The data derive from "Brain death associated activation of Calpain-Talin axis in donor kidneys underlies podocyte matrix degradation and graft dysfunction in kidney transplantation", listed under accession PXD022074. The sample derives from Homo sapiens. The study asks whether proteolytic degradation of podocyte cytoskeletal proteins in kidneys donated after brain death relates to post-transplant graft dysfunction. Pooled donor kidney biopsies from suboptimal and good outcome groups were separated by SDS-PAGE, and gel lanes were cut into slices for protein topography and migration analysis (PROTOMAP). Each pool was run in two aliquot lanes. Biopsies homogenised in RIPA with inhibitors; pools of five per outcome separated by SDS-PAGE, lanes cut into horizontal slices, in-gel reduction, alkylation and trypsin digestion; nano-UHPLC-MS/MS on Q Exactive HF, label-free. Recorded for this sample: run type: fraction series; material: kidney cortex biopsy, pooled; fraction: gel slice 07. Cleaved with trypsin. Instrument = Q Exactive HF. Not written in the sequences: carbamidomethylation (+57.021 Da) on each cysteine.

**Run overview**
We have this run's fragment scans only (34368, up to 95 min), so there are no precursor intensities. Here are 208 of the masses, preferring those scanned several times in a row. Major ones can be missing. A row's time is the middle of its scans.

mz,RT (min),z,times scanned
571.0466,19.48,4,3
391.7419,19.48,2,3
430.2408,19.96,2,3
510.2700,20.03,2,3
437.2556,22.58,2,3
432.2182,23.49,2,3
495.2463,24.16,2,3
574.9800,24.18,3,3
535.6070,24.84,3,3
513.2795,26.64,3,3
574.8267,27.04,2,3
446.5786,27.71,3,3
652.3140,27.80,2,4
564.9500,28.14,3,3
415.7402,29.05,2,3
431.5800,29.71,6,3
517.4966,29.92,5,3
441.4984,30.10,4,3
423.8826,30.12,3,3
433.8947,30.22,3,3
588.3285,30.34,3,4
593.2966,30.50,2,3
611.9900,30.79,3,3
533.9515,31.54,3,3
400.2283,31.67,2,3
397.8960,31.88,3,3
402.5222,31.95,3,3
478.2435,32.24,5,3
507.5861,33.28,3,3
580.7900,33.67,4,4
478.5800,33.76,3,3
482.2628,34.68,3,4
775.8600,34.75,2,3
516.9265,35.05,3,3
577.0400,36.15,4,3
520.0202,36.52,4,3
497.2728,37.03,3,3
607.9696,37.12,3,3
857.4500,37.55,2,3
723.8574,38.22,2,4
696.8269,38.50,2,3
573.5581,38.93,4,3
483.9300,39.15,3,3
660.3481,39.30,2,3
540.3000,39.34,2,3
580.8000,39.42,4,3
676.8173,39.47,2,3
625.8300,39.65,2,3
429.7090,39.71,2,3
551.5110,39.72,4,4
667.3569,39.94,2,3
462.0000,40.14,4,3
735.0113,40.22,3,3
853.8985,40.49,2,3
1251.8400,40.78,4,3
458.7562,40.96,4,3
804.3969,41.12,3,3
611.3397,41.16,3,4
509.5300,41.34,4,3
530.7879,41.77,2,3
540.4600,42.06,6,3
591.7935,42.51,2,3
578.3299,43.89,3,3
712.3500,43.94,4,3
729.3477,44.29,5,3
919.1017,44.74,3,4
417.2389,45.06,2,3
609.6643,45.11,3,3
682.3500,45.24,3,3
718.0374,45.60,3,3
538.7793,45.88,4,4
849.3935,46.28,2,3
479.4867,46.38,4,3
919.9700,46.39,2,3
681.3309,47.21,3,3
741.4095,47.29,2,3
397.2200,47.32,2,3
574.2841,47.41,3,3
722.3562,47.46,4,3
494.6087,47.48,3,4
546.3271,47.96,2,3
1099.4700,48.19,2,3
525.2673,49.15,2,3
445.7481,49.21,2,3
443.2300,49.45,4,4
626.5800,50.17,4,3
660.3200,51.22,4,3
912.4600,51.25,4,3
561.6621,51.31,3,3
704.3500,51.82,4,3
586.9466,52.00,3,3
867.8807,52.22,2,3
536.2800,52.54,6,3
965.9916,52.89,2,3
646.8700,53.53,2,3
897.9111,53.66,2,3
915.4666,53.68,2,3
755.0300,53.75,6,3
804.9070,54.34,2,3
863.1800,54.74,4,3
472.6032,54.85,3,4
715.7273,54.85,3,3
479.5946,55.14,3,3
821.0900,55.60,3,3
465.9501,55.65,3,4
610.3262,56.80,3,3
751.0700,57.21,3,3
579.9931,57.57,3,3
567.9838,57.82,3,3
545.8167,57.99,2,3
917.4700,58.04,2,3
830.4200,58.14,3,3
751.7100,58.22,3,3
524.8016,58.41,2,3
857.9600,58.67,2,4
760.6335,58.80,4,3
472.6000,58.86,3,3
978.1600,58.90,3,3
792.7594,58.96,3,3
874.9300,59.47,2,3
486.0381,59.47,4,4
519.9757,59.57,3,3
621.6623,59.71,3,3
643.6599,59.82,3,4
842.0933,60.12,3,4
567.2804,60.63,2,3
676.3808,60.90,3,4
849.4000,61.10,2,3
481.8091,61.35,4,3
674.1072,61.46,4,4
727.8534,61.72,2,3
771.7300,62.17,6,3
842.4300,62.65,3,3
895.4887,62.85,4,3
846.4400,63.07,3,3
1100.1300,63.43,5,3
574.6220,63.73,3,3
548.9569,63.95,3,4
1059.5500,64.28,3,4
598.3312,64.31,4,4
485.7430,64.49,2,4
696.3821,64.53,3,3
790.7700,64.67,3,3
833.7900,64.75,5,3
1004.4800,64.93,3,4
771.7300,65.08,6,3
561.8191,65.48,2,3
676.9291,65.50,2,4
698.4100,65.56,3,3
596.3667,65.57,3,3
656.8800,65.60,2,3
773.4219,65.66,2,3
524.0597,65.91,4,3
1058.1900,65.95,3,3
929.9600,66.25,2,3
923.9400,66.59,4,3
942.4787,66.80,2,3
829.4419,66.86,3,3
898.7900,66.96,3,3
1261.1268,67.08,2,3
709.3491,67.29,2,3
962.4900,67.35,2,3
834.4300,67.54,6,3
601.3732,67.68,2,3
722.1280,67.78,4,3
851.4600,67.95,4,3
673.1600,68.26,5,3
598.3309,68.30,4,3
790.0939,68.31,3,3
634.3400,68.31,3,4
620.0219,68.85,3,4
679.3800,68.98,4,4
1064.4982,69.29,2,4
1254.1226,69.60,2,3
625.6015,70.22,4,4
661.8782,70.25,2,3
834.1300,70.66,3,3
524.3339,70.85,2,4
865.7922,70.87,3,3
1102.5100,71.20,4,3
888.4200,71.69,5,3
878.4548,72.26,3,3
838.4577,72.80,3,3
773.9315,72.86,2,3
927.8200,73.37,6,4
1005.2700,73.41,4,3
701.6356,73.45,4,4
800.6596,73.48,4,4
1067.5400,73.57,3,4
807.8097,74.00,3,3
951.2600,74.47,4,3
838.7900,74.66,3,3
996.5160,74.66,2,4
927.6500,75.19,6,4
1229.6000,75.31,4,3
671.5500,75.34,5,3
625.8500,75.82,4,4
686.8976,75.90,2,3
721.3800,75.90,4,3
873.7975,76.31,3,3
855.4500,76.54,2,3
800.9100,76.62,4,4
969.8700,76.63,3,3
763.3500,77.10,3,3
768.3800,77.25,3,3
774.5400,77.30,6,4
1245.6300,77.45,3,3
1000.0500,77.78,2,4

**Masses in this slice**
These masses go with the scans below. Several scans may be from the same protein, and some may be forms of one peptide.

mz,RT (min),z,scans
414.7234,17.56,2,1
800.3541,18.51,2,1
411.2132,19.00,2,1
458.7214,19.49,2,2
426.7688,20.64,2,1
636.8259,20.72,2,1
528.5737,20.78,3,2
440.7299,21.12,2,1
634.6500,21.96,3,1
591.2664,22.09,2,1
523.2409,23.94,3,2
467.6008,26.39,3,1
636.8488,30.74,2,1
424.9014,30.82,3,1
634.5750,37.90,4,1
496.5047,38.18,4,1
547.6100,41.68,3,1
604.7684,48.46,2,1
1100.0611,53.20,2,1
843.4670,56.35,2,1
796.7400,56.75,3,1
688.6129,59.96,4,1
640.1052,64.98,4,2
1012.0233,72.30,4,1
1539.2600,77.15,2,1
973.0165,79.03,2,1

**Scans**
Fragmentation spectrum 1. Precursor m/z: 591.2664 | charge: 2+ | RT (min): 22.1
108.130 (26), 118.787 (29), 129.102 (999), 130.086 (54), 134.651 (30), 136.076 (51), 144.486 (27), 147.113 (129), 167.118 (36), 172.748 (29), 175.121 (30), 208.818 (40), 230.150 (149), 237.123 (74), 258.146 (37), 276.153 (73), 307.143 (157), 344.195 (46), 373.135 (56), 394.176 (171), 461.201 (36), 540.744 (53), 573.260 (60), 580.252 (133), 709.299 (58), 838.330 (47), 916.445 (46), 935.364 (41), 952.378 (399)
Best hit: TKNEEWSCK (prob. 99%)
Protein: Oxysterol-binding protein-related protein 8 (OSBPL8, Q9BZF1)
Ion assignments: {"129.102": "y1-H2O", "130.086": "y1-NH3", "147.113": "y1", "230.150": "b2", "237.123": "b4(2+)", "307.143": "y2", "344.195": "b3", "373.135": "int. NEE", "394.176": "y3", "540.744": "y8(2+)", "580.252": "y4", "709.299": "y5", "838.330": "y6", "935.364": "y7-NH3", "952.378": "y7"}

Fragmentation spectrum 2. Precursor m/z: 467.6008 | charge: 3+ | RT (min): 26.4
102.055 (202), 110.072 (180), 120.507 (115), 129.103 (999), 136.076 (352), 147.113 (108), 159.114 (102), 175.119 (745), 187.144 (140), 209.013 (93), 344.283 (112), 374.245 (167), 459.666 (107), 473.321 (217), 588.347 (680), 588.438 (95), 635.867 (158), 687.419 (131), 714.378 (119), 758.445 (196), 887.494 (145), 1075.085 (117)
Best hit: KSANIEAVDVAKR (prob. 99%)
Protein: Glycine dehydrogenase (decarboxylating), mitochondrial (GLDC, P23378)
Ion assignments: {"102.055": "immonium E", "175.119": "y1", "473.321": "y4", "588.347": "y5", "687.419": "y6", "714.378": "b7", "758.445": "y7", "887.494": "y8"}

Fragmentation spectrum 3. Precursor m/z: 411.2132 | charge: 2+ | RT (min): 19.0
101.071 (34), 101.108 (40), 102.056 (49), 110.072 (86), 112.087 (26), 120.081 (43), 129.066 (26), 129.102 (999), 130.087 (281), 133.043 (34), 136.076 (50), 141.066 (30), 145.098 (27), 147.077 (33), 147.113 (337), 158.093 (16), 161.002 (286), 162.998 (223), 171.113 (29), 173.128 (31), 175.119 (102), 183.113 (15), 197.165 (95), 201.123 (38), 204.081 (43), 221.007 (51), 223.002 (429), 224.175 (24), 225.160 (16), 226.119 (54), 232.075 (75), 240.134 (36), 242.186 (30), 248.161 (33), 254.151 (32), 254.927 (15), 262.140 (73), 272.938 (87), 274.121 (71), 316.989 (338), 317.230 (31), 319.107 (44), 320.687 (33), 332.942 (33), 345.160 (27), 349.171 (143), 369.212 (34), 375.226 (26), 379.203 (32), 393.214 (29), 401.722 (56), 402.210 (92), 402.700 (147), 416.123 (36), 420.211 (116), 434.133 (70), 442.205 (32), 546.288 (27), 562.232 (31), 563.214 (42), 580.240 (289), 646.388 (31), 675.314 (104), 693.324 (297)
Best hit: KLCASDK (prob. 99%)
Protein: Unconventional myosin-Id (MYO1D, O94832)
Ion assignments: {"101.108": "a1", "129.102": "y1-H2O", "130.087": "y1-NH3", "133.043": "immonium C(cam)", "147.113": "y1", "224.175": "b2-H2O", "225.160": "b2-NH3", "242.186": "b2", "262.140": "y2", "319.107": "int. CAS", "345.160": "int. LCA", "349.171": "y3", "402.700": "parent-NH3(2+)", "420.211": "y4", "434.133": "int. CASD", "562.232": "y5-H2O", "563.214": "y5-NH3", "580.240": "y5", "675.314": "b6", "693.324": "y6"}

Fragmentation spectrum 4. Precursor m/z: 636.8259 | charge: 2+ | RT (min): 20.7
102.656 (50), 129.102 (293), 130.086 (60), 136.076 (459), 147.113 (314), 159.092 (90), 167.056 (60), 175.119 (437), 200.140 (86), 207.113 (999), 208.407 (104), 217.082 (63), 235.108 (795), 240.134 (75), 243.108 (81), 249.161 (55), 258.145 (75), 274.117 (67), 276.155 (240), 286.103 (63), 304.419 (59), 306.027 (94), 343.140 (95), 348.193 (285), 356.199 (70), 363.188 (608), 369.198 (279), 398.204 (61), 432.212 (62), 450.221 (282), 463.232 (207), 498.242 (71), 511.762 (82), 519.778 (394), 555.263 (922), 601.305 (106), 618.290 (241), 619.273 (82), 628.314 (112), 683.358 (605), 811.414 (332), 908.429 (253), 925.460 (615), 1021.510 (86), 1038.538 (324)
Best hit: AYLNQKGEGHR (prob. 99%)
Protein: Glycine dehydrogenase (decarboxylating), mitochondrial (GLDC, P23378)
Ion assignments: {"136.076": "immonium Y", "175.119": "y1", "207.113": "a2", "235.108": "b2", "243.108": "int. NQ", "348.193": "b3", "369.198": "y3", "463.232": "y8(2+)", "498.242": "y4", "519.778": "y9(2+)", "555.263": "y5", "601.305": "y10(2+)", "628.314": "parent-NH3(2+)", "683.358": "y6", "811.414": "y7", "908.429": "y8-NH3", "925.460": "y8", "1021.510": "y9-NH3", "1038.538": "y9"}

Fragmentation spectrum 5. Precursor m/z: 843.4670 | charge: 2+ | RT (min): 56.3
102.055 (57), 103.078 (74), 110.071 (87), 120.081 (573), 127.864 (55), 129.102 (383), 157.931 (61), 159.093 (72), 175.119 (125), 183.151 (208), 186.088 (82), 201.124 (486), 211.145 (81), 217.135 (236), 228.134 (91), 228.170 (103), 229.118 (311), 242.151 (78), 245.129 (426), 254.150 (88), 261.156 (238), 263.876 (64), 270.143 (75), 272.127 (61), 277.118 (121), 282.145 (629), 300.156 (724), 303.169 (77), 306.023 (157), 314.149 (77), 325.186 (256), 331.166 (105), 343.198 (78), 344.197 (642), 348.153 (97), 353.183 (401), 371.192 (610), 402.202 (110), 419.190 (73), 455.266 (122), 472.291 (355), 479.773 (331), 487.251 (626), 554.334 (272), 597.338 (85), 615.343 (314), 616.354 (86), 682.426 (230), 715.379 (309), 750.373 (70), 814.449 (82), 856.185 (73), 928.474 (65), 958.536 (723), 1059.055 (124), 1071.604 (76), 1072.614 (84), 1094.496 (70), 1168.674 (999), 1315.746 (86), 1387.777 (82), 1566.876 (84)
Best hit: EVAAFPLPFVKPENK (prob. 99%)
Protein: Glycine dehydrogenase (decarboxylating), mitochondrial (GLDC, P23378)
Ion assignments: {"102.055": "a1", "120.081": "immonium F", "129.102": "y1-H2O", "183.151": "int. PL-CO", "201.124": "a2", "211.145": "int. PL", "217.135": "int. FP-CO", "228.170": "int. VK", "229.118": "b2", "242.151": "int. VAA", "245.129": "int. FP", "261.156": "y2", "282.145": "b3-H2O", "300.156": "b3", "343.198": "a4", "344.197": "int. PFV", "353.183": "b4-H2O", "371.192": "b4", "455.266": "int. FPLP", "472.291": "int. PFVK", "479.773": "y8(2+)", "487.251": "y4", "554.334": "int. PLPFV", "597.338": "y5-H2O", "615.343": "y5", "682.426": "int. PLPFVK", "958.536": "y8", "1168.674": "y10", "1315.746": "y11"}

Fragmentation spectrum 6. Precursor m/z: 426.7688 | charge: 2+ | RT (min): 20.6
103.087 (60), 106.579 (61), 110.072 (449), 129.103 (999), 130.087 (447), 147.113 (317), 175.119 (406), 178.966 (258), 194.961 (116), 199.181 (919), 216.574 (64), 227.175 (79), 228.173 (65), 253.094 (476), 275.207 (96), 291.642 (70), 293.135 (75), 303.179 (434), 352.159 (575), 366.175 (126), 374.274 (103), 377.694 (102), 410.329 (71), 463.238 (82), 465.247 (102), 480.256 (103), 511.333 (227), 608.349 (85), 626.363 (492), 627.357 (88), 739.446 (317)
Best hit: LIDHVKK (prob. 99%)
Protein: ATP-dependent RNA helicase DDX42 (DDX42, Q86XP3)
Ion assignments: {"110.072": "immonium H", "129.103": "y1-H2O", "130.087": "y1-NH3", "147.113": "y1", "199.181": "a2", "227.175": "b2", "253.094": "int. DH", "275.207": "y2", "352.159": "int. DHV", "366.175": "int. IDH", "374.274": "y3", "465.247": "int. IDHV", "480.256": "int. DHVK", "511.333": "y4", "608.349": "y5-H2O", "626.363": "y5", "739.446": "y6"}

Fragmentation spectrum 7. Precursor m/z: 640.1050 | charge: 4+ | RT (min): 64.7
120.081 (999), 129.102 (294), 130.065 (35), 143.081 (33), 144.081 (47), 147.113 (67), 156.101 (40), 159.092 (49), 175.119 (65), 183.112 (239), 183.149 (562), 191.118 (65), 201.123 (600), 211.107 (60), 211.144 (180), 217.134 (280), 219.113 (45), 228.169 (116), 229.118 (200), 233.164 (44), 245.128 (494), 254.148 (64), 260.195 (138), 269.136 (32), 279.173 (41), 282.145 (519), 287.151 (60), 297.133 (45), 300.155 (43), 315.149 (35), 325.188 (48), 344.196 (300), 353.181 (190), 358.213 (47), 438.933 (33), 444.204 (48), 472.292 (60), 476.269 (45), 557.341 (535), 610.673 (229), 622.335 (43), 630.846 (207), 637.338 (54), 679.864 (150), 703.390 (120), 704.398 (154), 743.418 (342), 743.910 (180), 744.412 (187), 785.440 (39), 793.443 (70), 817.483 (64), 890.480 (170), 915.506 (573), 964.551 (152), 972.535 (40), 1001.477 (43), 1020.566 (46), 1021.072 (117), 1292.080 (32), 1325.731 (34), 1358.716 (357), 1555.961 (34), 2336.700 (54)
Compared with scan 5, the neutral mass is about 871.47 Da heavier. The peaks in common include scan 5's b2 and b3. Moved by the same mass, divided by the ion's charge: scan 5's y4 to 1358.716 (y11 here), y8(2+) to 915.506 (y15(2+) here).
Best hit: EVAAFPLPFVKPENKFWPTIAR (prob. 99%)
Protein: Glycine dehydrogenase (decarboxylating), mitochondrial (GLDC, P23378)
Ion assignments: {"120.081": "immonium F", "143.081": "int. AA", "159.092": "immonium W", "175.119": "y1", "183.149": "int. PL-CO", "191.118": "int. AF-CO", "201.123": "a2", "211.107": "b2-H2O", "211.144": "int. PL", "217.134": "int. FP-CO", "219.113": "int. AF", "228.169": "int. VK", "229.118": "b2", "245.128": "int. FP", "279.173": "y5(2+)", "282.145": "b3-H2O", "300.155": "b3", "344.196": "int. PFV", "353.181": "b4-H2O", "358.213": "int. FPL", "472.292": "int. PFVK", "557.341": "y5", "610.673": "y15(3+)", "622.335": "y10-H2O(2+)", "679.864": "y11(2+)", "743.418": "y6", "743.910": "y12(2+)", "744.412": "y12(2+) M+1", "793.443": "y13(2+)", "890.480": "y7", "915.506": "y15(2+)", "1020.566": "y17(2+)", "1358.716": "y11"}

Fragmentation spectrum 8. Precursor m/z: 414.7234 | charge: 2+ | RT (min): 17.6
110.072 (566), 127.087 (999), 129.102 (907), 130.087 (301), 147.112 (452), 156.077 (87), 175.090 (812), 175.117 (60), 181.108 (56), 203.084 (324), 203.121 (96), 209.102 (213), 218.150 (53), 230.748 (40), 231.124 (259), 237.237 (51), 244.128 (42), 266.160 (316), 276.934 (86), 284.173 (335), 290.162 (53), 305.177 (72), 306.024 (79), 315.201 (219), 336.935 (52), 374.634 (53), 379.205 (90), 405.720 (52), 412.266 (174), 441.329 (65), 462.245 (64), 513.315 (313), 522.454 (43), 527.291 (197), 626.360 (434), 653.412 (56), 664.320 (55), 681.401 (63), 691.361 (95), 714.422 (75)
Best hit: AMVDKHK (prob. 99%)
Protein: Glycine dehydrogenase (decarboxylating), mitochondrial (GLDC, P23378)
Ion assignments: {"110.072": "immonium H", "129.102": "y1-H2O", "130.087": "y1-NH3", "147.112": "y1", "175.090": "a2", "203.084": "b2", "244.128": "int. DK", "266.160": "y2-H2O", "284.173": "y2", "379.205": "y6(2+)", "405.720": "parent-H2O(2+)", "412.266": "y3", "527.291": "y4", "626.360": "y5", "664.320": "b6-H2O"}

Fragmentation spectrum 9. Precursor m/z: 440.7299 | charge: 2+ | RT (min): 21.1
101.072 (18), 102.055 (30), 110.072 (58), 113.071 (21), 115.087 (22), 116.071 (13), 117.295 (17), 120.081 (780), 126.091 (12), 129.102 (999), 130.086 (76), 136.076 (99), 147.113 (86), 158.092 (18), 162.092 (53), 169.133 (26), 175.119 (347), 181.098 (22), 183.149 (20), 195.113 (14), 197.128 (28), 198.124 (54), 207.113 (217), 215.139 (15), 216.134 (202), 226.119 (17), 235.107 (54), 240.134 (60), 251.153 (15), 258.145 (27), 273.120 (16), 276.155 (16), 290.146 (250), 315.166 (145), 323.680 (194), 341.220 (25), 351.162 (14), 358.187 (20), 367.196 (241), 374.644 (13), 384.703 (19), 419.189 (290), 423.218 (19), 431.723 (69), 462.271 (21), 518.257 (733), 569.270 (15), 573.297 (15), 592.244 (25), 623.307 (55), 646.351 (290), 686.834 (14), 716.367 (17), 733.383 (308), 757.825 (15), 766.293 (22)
Best hit: FSKVEDR (prob. 99%)
Protein: Unconventional myosin-Id (MYO1D, O94832)
Ion assignments: {"102.055": "immonium E", "120.081": "immonium F", "158.092": "y1-NH3", "175.119": "y1", "198.124": "int. SK-H2O", "207.113": "a2", "216.134": "int. SK", "235.107": "b2", "273.120": "y2-NH3", "290.146": "y2", "315.166": "y5-NH3(2+)", "323.680": "y5(2+)", "358.187": "y6-H2O(2+)", "367.196": "y6(2+)", "419.189": "y3", "431.723": "parent-H2O(2+)", "462.271": "b4", "518.257": "y4", "646.351": "y5", "733.383": "y6"}

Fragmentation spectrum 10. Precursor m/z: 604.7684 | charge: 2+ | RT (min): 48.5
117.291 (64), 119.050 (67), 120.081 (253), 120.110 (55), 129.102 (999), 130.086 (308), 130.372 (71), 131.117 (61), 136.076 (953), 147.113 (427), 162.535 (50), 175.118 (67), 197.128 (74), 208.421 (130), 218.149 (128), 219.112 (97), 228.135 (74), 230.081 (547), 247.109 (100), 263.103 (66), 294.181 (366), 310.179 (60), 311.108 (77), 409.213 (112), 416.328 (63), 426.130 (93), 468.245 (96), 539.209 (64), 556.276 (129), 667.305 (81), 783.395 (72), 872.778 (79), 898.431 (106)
Best hit: YM[Oxidation]DVQFDFK (prob. 80%) / YM[Oxidation]DINFDFK (prob. 10%)
Protein: Unconventional myosin-Ic (MYO1C, O00159), if the peptide is right
Ion assignments under the best match: {"120.081": "immonium F", "129.102": "y1-H2O", "130.086": "y1-NH3", "136.076": "immonium Y", "147.113": "y1", "228.135": "int. VQ", "247.109": "b2-CH4SO", "263.103": "int. FD", "294.181": "y2", "311.108": "b2", "409.213": "y3", "426.130": "b3", "556.276": "y4", "667.305": "y5-NH3", "783.395": "y6", "898.431": "y7"}

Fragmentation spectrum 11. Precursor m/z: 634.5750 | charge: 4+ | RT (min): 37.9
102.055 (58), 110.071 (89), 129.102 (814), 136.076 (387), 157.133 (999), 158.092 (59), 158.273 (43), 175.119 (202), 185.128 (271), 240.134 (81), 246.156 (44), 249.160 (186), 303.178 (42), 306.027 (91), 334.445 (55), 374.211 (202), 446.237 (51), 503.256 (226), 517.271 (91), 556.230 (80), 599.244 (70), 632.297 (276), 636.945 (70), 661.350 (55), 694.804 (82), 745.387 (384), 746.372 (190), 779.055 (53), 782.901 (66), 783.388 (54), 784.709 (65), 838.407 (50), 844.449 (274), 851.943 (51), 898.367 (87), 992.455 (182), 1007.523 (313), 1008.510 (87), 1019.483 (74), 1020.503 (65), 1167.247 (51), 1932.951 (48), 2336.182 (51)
Best hit: AINAKDQTEATQEKYVLEEAQR (prob. 99%)
Protein: Oxysterol-binding protein-related protein 8 (OSBPL8, Q9BZF1)
Ion assignments: {"102.055": "immonium E", "136.076": "immonium Y", "157.133": "a2", "158.092": "y1-NH3", "175.119": "y1", "185.128": "b2", "303.178": "y2", "374.211": "y3", "503.256": "y4", "632.297": "y5", "745.387": "y6", "746.372": "y19(3+)", "782.901": "y13(2+)", "838.407": "y14-H2O(2+)", "844.449": "y7", "1007.523": "y8", "1008.510": "b18-NH3(2+)", "1019.483": "y17(2+)"}

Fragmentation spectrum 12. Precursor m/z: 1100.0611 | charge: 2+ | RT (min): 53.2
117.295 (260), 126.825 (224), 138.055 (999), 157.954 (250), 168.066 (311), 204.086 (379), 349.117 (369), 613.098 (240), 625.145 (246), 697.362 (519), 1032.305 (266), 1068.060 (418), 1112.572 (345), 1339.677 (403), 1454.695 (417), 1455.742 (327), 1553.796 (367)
Best hit: NSM[Oxidation]IALVDNLASKEPYYVR (prob. 90%)
Protein: Unconventional myosin-Id (MYO1D, O94832)
Ion assignments: {"349.117": "b3", "697.362": "y5", "1068.060": "parent-CH4SO(2+)", "1112.572": "y9", "1553.796": "y13"}

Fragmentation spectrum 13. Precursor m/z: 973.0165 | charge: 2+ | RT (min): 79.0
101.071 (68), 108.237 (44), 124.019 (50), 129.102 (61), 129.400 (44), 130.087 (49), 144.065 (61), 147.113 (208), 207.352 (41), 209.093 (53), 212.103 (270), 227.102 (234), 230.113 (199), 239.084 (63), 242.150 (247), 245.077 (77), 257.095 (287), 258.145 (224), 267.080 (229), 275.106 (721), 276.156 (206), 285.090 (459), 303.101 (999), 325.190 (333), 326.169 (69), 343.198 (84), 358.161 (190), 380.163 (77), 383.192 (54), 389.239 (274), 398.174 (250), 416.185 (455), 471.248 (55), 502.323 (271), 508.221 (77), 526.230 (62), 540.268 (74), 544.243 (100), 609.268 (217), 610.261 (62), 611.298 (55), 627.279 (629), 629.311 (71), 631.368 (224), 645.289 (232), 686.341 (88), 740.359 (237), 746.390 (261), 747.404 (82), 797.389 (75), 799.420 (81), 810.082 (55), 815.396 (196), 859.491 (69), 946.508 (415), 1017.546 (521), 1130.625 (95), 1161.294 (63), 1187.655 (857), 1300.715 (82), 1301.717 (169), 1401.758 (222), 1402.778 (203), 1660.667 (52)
Best hit: [Acetyl]-EMLQTLGLASIDELIEK (prob. 85%)
Protein: Glycine dehydrogenase (decarboxylating), mitochondrial (GLDC, P23378)
Ion assignments: {"101.071": "immonium Q", "129.102": "y1-H2O", "130.087": "y1-NH3", "144.065": "a1", "147.113": "y1", "212.103": "int. QT-H2O", "230.113": "int. QT", "242.150": "int. LQ", "245.077": "int. DE", "258.145": "y2-H2O", "275.106": "a2", "276.156": "y2", "285.090": "b2-H2O", "303.101": "b2", "343.198": "int. LQT", "358.161": "int. IDE", "389.239": "y3", "398.174": "b3-H2O", "416.185": "b3", "471.248": "int. IDEL", "502.323": "y4", "526.230": "b4-H2O", "544.243": "b4", "627.279": "b5-H2O", "631.368": "y5", "645.289": "b5", "740.359": "b6-H2O", "746.390": "y6", "797.389": "b7-H2O", "815.396": "b7", "946.508": "y8", "1017.546": "y9", "1130.625": "y10", "1187.655": "y11", "1300.715": "y12"}

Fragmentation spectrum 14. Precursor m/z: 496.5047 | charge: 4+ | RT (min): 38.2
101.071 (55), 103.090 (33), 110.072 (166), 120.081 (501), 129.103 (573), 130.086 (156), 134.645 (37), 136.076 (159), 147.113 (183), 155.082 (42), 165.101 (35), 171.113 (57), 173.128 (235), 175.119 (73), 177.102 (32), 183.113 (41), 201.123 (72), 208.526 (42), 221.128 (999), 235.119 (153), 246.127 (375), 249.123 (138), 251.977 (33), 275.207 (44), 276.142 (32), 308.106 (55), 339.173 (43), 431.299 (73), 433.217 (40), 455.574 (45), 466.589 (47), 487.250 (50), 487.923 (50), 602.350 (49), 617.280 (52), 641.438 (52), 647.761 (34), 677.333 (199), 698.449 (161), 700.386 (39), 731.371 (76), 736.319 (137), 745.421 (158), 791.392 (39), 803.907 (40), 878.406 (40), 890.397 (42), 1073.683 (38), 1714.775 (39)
Best hit: TFCIPHGGGGPGM[Oxidation]GPIGVKK (prob. 90%)
Protein: Glycine dehydrogenase (decarboxylating), mitochondrial (GLDC, P23378)
Ion assignments: {"110.072": "immonium H", "120.081": "immonium F", "129.103": "y1-H2O", "130.086": "y1-NH3", "147.113": "y1", "155.082": "int. GP", "171.113": "int. IG", "221.128": "a2", "235.119": "int. PH", "249.123": "b2", "275.207": "y2", "308.106": "int. FC", "431.299": "y4", "455.574": "y15(3+)", "487.923": "y16(3+)", "641.438": "y6", "698.449": "y7", "731.371": "y16(2+)"}

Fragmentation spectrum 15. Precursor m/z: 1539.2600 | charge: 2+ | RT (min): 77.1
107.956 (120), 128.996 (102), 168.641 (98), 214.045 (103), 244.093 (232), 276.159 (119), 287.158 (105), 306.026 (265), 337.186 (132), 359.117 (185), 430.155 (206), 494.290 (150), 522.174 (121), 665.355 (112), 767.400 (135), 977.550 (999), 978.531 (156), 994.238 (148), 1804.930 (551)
Best hit: NEDACPVGTVSAAPWGSSSILPISWAYIK isolated at M+1 (prob. 90%)
Protein: Glycine dehydrogenase (decarboxylating), mitochondrial (GLDC, P23378)
Ion assignments: {"244.093": "b2", "359.117": "b3", "430.155": "b4", "494.290": "y4", "767.400": "y6", "977.550": "y8", "1804.930": "y16"}

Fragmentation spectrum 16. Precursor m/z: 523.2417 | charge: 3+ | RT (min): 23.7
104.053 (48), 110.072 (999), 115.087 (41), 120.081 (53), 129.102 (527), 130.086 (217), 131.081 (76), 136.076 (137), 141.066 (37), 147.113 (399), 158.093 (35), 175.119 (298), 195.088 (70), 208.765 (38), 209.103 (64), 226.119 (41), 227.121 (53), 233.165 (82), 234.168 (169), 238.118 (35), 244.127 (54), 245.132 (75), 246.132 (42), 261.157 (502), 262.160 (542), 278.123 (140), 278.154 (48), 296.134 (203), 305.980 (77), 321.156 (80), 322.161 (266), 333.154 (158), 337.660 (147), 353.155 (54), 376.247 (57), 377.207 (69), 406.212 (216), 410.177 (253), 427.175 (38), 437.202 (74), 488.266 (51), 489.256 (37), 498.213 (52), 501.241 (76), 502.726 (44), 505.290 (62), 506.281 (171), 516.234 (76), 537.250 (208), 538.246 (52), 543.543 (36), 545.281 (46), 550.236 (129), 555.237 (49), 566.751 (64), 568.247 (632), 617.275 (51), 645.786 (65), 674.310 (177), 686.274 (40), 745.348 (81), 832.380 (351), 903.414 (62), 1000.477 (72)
Best hit: SAHGTNPASAHMAGMK (prob. 99%)
Protein: Glycine dehydrogenase (decarboxylating), mitochondrial (GLDC, P23378)
Ion assignments: {"104.053": "immonium M", "110.072": "immonium H", "129.102": "y1-H2O", "130.086": "y1-NH3", "131.081": "a2", "141.066": "b2-H2O", "147.113": "y1", "195.088": "int. HG", "209.103": "int. AH", "278.123": "b3-H2O", "278.154": "y2", "296.134": "b3", "333.154": "b7(2+)", "337.660": "y6(2+)", "353.155": "b4", "406.212": "y4", "410.177": "int. HGTN", "427.175": "int. SAHM", "516.234": "b11(2+)", "537.250": "y5", "550.236": "b6-H2O", "568.247": "b6", "617.275": "b13(2+)", "645.786": "b14(2+)", "674.310": "y6", "745.348": "y7", "832.380": "y8", "903.414": "y9", "1000.477": "y10"}

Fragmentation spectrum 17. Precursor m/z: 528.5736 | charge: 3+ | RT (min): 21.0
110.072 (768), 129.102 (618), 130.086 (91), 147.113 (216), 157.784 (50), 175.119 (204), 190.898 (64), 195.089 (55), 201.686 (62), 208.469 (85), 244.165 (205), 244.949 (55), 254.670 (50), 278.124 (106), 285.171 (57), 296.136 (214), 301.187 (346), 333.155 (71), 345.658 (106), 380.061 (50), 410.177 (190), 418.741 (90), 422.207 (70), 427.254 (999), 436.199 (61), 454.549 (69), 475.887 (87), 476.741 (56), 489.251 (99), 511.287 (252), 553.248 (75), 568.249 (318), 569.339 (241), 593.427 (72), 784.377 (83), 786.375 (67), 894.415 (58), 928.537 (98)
Compared with scan 16, this peptide measures about 16.00 Da heavier. Shared peaks include scan 16's b3, b6, b7(2+) and y1. Shifted by that mass, divided by the ion's charge: scan 16's y4 to 422.207, y5 to 553.248, y6(2+) to 345.658.
Best hit: SAHGTNPASAHMAGM[Oxidation]K (prob. 75%) / SAHGTNPASAHM[Oxidation]AGMK (prob. 15%)
Protein: Glycine dehydrogenase (decarboxylating), mitochondrial (GLDC, P23378)
Ion assignments under the best match: {"110.072": "immonium H", "129.102": "y1-H2O", "130.086": "y1-NH3", "147.113": "y1", "278.124": "b3-H2O", "296.136": "b3", "333.155": "b7(2+)", "345.658": "y6(2+)", "410.177": "int. HGTN", "422.207": "y4", "436.199": "b5-H2O", "475.887": "y14(3+)", "489.251": "y5-CH4SO", "553.248": "y5", "568.249": "b6", "784.377": "y8-CH4SO", "894.415": "b10"}

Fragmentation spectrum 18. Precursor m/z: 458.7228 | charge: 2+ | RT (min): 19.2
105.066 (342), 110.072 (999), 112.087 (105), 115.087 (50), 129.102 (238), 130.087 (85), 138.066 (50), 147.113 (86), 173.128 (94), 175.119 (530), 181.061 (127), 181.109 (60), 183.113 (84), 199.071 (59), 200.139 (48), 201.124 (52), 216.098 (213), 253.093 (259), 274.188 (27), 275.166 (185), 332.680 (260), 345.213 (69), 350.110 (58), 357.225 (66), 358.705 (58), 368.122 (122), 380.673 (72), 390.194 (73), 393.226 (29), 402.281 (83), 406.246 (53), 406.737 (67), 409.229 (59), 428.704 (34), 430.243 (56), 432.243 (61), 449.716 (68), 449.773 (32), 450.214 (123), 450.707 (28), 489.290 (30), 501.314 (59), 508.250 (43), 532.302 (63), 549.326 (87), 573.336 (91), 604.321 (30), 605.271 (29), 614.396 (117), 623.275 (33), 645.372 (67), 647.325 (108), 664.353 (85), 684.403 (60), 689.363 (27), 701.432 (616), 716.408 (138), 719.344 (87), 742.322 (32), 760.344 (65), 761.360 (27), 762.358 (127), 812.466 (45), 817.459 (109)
Best hit: HDDFARR (prob. 95%)
Protein: Glycine dehydrogenase (decarboxylating), mitochondrial (GLDC, P23378)
Ion assignments: {"110.072": "immonium H", "112.087": "immonium R-NH3", "175.119": "y1", "253.093": "b2", "275.166": "y4(2+)", "332.680": "y5(2+)", "350.110": "b3-H2O", "368.122": "b3", "390.194": "y6(2+)", "449.716": "parent-H2O(2+)", "450.214": "parent-NH3(2+)", "532.302": "y4-NH3", "549.326": "y4", "647.325": "y5-NH3", "664.353": "y5", "742.322": "b6", "762.358": "y6-NH3"}

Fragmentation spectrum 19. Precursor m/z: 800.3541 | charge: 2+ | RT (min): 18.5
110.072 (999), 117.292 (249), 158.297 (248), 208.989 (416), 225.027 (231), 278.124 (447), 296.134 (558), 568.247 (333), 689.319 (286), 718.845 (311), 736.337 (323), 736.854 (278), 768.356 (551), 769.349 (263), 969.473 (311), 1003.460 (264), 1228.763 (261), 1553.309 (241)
Best hit: SAHGTNPASAHM[Oxidation]AGM[Oxidation]K (prob. 60%)
Protein: Glycine dehydrogenase (decarboxylating), mitochondrial (GLDC, P23378), if the peptide is right
Ion assignments: {"110.072": "immonium H", "278.124": "b3-H2O", "296.134": "b3", "568.247": "b6", "736.337": "b8", "768.356": "parent-CH4SO(2+)"}

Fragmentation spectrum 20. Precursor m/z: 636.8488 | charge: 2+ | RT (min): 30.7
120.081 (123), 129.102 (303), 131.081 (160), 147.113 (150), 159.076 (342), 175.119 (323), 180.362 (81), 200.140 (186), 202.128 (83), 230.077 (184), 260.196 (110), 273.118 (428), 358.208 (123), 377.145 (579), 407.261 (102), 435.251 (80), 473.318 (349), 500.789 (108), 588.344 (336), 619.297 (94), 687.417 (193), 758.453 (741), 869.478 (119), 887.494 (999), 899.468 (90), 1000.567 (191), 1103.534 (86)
Against scan 2, the neutral mass is about 128.10 Da lighter. The peaks in common include scan 2's y1, y4, y5, y6, y7 and y8.
Best hit: SANIEAVDVAKR (prob. 99%)
Protein: Glycine dehydrogenase (decarboxylating), mitochondrial (GLDC, P23378)
Ion assignments: {"131.081": "a2", "159.076": "b2", "175.119": "y1", "200.140": "int. AK", "273.118": "b3", "435.251": "y8-H2O(2+)", "473.318": "y4", "500.789": "y9(2+)", "588.344": "y5", "687.417": "y6", "758.453": "y7", "869.478": "y8-H2O", "887.494": "y8", "1000.567": "y9"}

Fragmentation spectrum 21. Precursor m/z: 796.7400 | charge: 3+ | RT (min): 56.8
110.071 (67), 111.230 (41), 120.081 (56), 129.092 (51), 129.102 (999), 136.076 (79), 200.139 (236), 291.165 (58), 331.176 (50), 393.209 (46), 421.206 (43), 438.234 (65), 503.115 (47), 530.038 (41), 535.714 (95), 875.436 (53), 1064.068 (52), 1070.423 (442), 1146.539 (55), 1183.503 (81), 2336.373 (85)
Best hit: AKYTGVLTELKLPCEMDFSGK isolated at M+1 (prob. 90%)
Protein: Glycine dehydrogenase (decarboxylating), mitochondrial (GLDC, P23378)
Ion assignments: {"120.081": "immonium F", "129.102": "y1-H2O", "136.076": "immonium Y", "200.139": "b2", "291.165": "y3", "393.209": "int. KYT", "421.206": "y4-NH3", "438.234": "y4", "535.714": "y9(2+)", "875.436": "y15-H2O(2+)", "1070.423": "y9", "1183.503": "y10"}

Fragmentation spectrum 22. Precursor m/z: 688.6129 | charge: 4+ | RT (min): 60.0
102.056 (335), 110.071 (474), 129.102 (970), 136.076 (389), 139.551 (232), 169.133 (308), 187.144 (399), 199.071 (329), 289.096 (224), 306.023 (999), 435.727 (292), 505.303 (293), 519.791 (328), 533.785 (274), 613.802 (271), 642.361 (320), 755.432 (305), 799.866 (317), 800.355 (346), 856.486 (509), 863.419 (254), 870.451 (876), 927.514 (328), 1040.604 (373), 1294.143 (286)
Best hit: RPLKMEDPVCENEILATLHAISSK (prob. 90%)
Protein: Glycine dehydrogenase (decarboxylating), mitochondrial (GLDC, P23378)
Ion assignments: {"102.056": "immonium E", "110.071": "immonium H", "129.102": "y1-H2O", "435.727": "b7(2+)", "505.303": "y5", "533.785": "b9(2+)", "613.802": "b10(2+)", "642.361": "y6", "755.432": "b6", "799.866": "b13(2+)", "856.486": "y8", "870.451": "b7", "927.514": "y9", "1040.604": "y10", "1294.143": "b23-H2O(2+)"}

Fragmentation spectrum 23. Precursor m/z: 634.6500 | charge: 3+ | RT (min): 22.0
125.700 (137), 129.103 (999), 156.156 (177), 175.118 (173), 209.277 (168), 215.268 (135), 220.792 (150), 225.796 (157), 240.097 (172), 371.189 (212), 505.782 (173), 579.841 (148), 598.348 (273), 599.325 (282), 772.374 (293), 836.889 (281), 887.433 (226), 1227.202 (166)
Best hit: KTESGSDQSETPGAPVRR (prob. 90%)
Protein: Oxysterol-binding protein-related protein 5 (OSBPL5, Q9H0X9)
Ion assignments: {"175.118": "y1", "599.325": "y11(2+)", "772.374": "y15(2+)", "836.889": "y16(2+)", "887.433": "y17(2+)"}

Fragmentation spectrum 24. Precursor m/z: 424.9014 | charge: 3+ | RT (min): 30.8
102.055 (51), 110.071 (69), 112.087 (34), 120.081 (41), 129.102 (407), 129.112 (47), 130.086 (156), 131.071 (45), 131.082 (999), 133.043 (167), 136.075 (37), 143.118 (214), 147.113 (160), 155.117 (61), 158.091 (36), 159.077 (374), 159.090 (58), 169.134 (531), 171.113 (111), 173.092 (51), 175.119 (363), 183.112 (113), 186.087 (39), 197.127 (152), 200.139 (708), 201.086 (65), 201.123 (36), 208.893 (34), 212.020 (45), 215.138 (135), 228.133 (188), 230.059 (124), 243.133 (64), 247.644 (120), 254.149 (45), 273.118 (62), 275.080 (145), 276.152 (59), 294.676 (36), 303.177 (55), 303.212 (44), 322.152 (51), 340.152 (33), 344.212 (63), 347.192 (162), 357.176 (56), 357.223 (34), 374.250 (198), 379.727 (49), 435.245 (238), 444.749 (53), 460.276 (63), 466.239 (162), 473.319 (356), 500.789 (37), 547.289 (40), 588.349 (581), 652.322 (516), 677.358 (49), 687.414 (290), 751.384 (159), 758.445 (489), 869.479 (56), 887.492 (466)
The same neutral mass as scan 20, at another charge and at about the same time. The peaks in common include that scan's b3, y1, y4, y5, y6, y7, y8 and y9(2+).
Best hit: SANIEAVDVAKR (prob. 99%)
Protein: Glycine dehydrogenase (decarboxylating), mitochondrial (GLDC, P23378)
Ion assignments: {"102.055": "immonium E", "112.087": "immonium R-NH3", "129.112": "immonium R", "131.082": "a2", "143.118": "int. AV-CO", "158.091": "y1-NH3", "159.077": "b2", "171.113": "int. AV", "173.092": "int. EA-CO", "175.119": "y1", "186.087": "int. AN", "200.139": "int. AK", "201.086": "int. EA", "215.138": "int. IE-CO", "228.133": "int. NI", "243.133": "int. IE", "273.118": "b3", "294.676": "y5(2+)", "303.212": "y2", "344.212": "y6(2+)", "357.176": "int. NIE", "357.223": "y3-NH3", "374.250": "y3", "379.727": "y7(2+)", "435.245": "y8-H2O(2+)", "473.319": "y4", "500.789": "y9(2+)", "588.349": "y5", "687.414": "y6", "758.445": "y7", "869.479": "y8-H2O", "887.492": "y8"}

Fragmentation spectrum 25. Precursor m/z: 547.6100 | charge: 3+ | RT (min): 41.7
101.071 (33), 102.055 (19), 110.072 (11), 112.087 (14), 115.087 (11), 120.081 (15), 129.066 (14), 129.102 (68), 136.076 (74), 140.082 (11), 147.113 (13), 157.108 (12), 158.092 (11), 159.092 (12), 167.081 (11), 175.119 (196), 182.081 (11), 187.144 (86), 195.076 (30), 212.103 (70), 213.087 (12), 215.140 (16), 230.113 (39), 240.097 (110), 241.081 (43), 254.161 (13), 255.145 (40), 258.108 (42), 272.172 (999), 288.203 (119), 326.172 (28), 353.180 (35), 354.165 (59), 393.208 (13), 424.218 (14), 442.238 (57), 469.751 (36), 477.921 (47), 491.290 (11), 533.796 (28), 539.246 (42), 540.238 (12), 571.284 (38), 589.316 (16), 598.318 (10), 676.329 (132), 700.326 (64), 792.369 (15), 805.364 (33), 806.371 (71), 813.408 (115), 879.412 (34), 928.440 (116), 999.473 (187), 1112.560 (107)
Best hit: QEIADIEEGRIDPR (prob. 90%)
Protein: Glycine dehydrogenase (decarboxylating), mitochondrial (GLDC, P23378)
Ion assignments: {"101.071": "a1", "102.055": "immonium E", "112.087": "immonium R-NH3", "157.108": "y1-H2O", "158.092": "y1-NH3", "175.119": "y1", "213.087": "int. DP", "230.113": "a2", "240.097": "b2-H2O", "241.081": "b2-NH3", "254.161": "y2-H2O", "255.145": "y2-NH3", "258.108": "b2", "272.172": "y2", "326.172": "int. IDP", "353.180": "b3-H2O", "354.165": "b3-NH3", "424.218": "b4-H2O", "442.238": "b4", "533.796": "y9-H2O(2+)", "539.246": "b5-H2O", "540.238": "b5-NH3", "571.284": "b10(2+)", "676.329": "b12-H2O(2+)", "928.440": "b8"}

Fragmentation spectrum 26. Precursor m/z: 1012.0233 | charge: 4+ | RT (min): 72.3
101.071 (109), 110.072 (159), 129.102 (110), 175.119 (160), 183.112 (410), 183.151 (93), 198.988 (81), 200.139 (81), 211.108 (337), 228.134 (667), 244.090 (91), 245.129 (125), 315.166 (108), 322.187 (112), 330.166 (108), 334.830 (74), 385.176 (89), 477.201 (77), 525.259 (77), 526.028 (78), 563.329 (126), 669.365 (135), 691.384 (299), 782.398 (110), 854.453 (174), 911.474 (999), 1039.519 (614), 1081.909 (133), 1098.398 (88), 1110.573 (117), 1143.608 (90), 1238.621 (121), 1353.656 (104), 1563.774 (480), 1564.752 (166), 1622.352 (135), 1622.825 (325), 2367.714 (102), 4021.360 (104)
Best hit: LNSSSELAPITWKEFANIHPFVPLDQAQGYQQLFR (prob. 90%)
Protein: Glycine dehydrogenase (decarboxylating), mitochondrial (GLDC, P23378)
Ion assignments: {"101.071": "immonium Q", "110.072": "immonium H", "175.119": "y1", "200.139": "a2", "211.108": "b2-NH3", "228.134": "b2", "245.129": "int. PF", "315.166": "b3", "322.187": "y2", "330.166": "int. SEL", "385.176": "b4-NH3", "563.329": "y4", "669.365": "int. PFVPLD", "691.384": "y5", "782.398": "y13(2+)", "854.453": "y6", "911.474": "y7", "1039.519": "y8", "1081.909": "y27(3+)", "1110.573": "y9", "1238.621": "y10", "1353.656": "y11", "1563.774": "y13", "1622.352": "y27(2+)"}

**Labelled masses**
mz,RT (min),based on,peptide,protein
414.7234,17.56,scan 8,AMVDKHK,GLDC
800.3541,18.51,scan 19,SAHGTNPASAHM[Oxidation]AGM[Oxidation]K (uncertain),"GLDC, if the peptide is right"
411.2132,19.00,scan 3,KLCASDK,MYO1D
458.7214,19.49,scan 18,HDDFARR,GLDC
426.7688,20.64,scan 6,LIDHVKK,DDX42
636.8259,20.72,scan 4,AYLNQKGEGHR,GLDC
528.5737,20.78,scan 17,SAHGTNPASAHMAGM[Oxidation]K (site uncertain),GLDC
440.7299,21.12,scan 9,FSKVEDR,MYO1D
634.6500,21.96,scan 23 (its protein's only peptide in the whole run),KTESGSDQSETPGAPVRR,OSBPL5 (rests on one peptide)
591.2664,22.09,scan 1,TKNEEWSCK,OSBPL8
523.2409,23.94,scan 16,SAHGTNPASAHMAGMK,GLDC
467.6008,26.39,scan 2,KSANIEAVDVAKR,GLDC
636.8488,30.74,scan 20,SANIEAVDVAKR,GLDC
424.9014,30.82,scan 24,SANIEAVDVAKR,GLDC
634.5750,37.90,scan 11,AINAKDQTEATQEKYVLEEAQR,OSBPL8
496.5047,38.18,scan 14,TFCIPHGGGGPGM[Oxidation]GPIGVKK,GLDC
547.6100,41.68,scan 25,QEIADIEEGRIDPR,GLDC
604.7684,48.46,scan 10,YM[Oxidation]DVQFDFK (uncertain),"MYO1C, if the peptide is right"
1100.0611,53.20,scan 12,NSM[Oxidation]IALVDNLASKEPYYVR,MYO1D
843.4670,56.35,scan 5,EVAAFPLPFVKPENK,GLDC
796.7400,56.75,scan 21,AKYTGVLTELKLPCEMDFSGK isolated at M+1,GLDC
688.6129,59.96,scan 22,RPLKMEDPVCENEILATLHAISSK,GLDC
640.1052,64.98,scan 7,EVAAFPLPFVKPENKFWPTIAR,GLDC
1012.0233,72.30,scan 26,LNSSSELAPITWKEFANIHPFVPLDQAQGYQQLFR,GLDC
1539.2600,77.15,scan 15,NEDACPVGTVSAAPWGSSSILPISWAYIK isolated at M+1,GLDC
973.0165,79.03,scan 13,[Acetyl]-EMLQTLGLASIDELIEK,GLDC

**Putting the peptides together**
- Scans 1 and 11: 2 peptides of Oxysterol-binding protein-related protein 8 (OSBPL8, Q9BZF1). These scans cover residues 693-714 and 722-730 of its 889 residues.
- Scans 2, 4, 5, 7, 8, 13, 14, 15, 16, 17, 18, 20, 21, 22, 24, 25 and 26: 15 peptides of Glycine dehydrogenase (decarboxylating), mitochondrial (GLDC, P23378). These scans cover residues 60-66, 77-93, 103-126, 237-257, 562-596, 631-641, 649-664, 683-689, 755-774, 791-819, 872-884, 928-941 and 967-988 of its 1020 residues. Scan 19 may belong here too.
- Scans 3, 9 and 12: 3 peptides of Unconventional myosin-Id (MYO1D, O94832). These scans cover residues 489-495, 570-588 and 869-875 of its 1006 residues.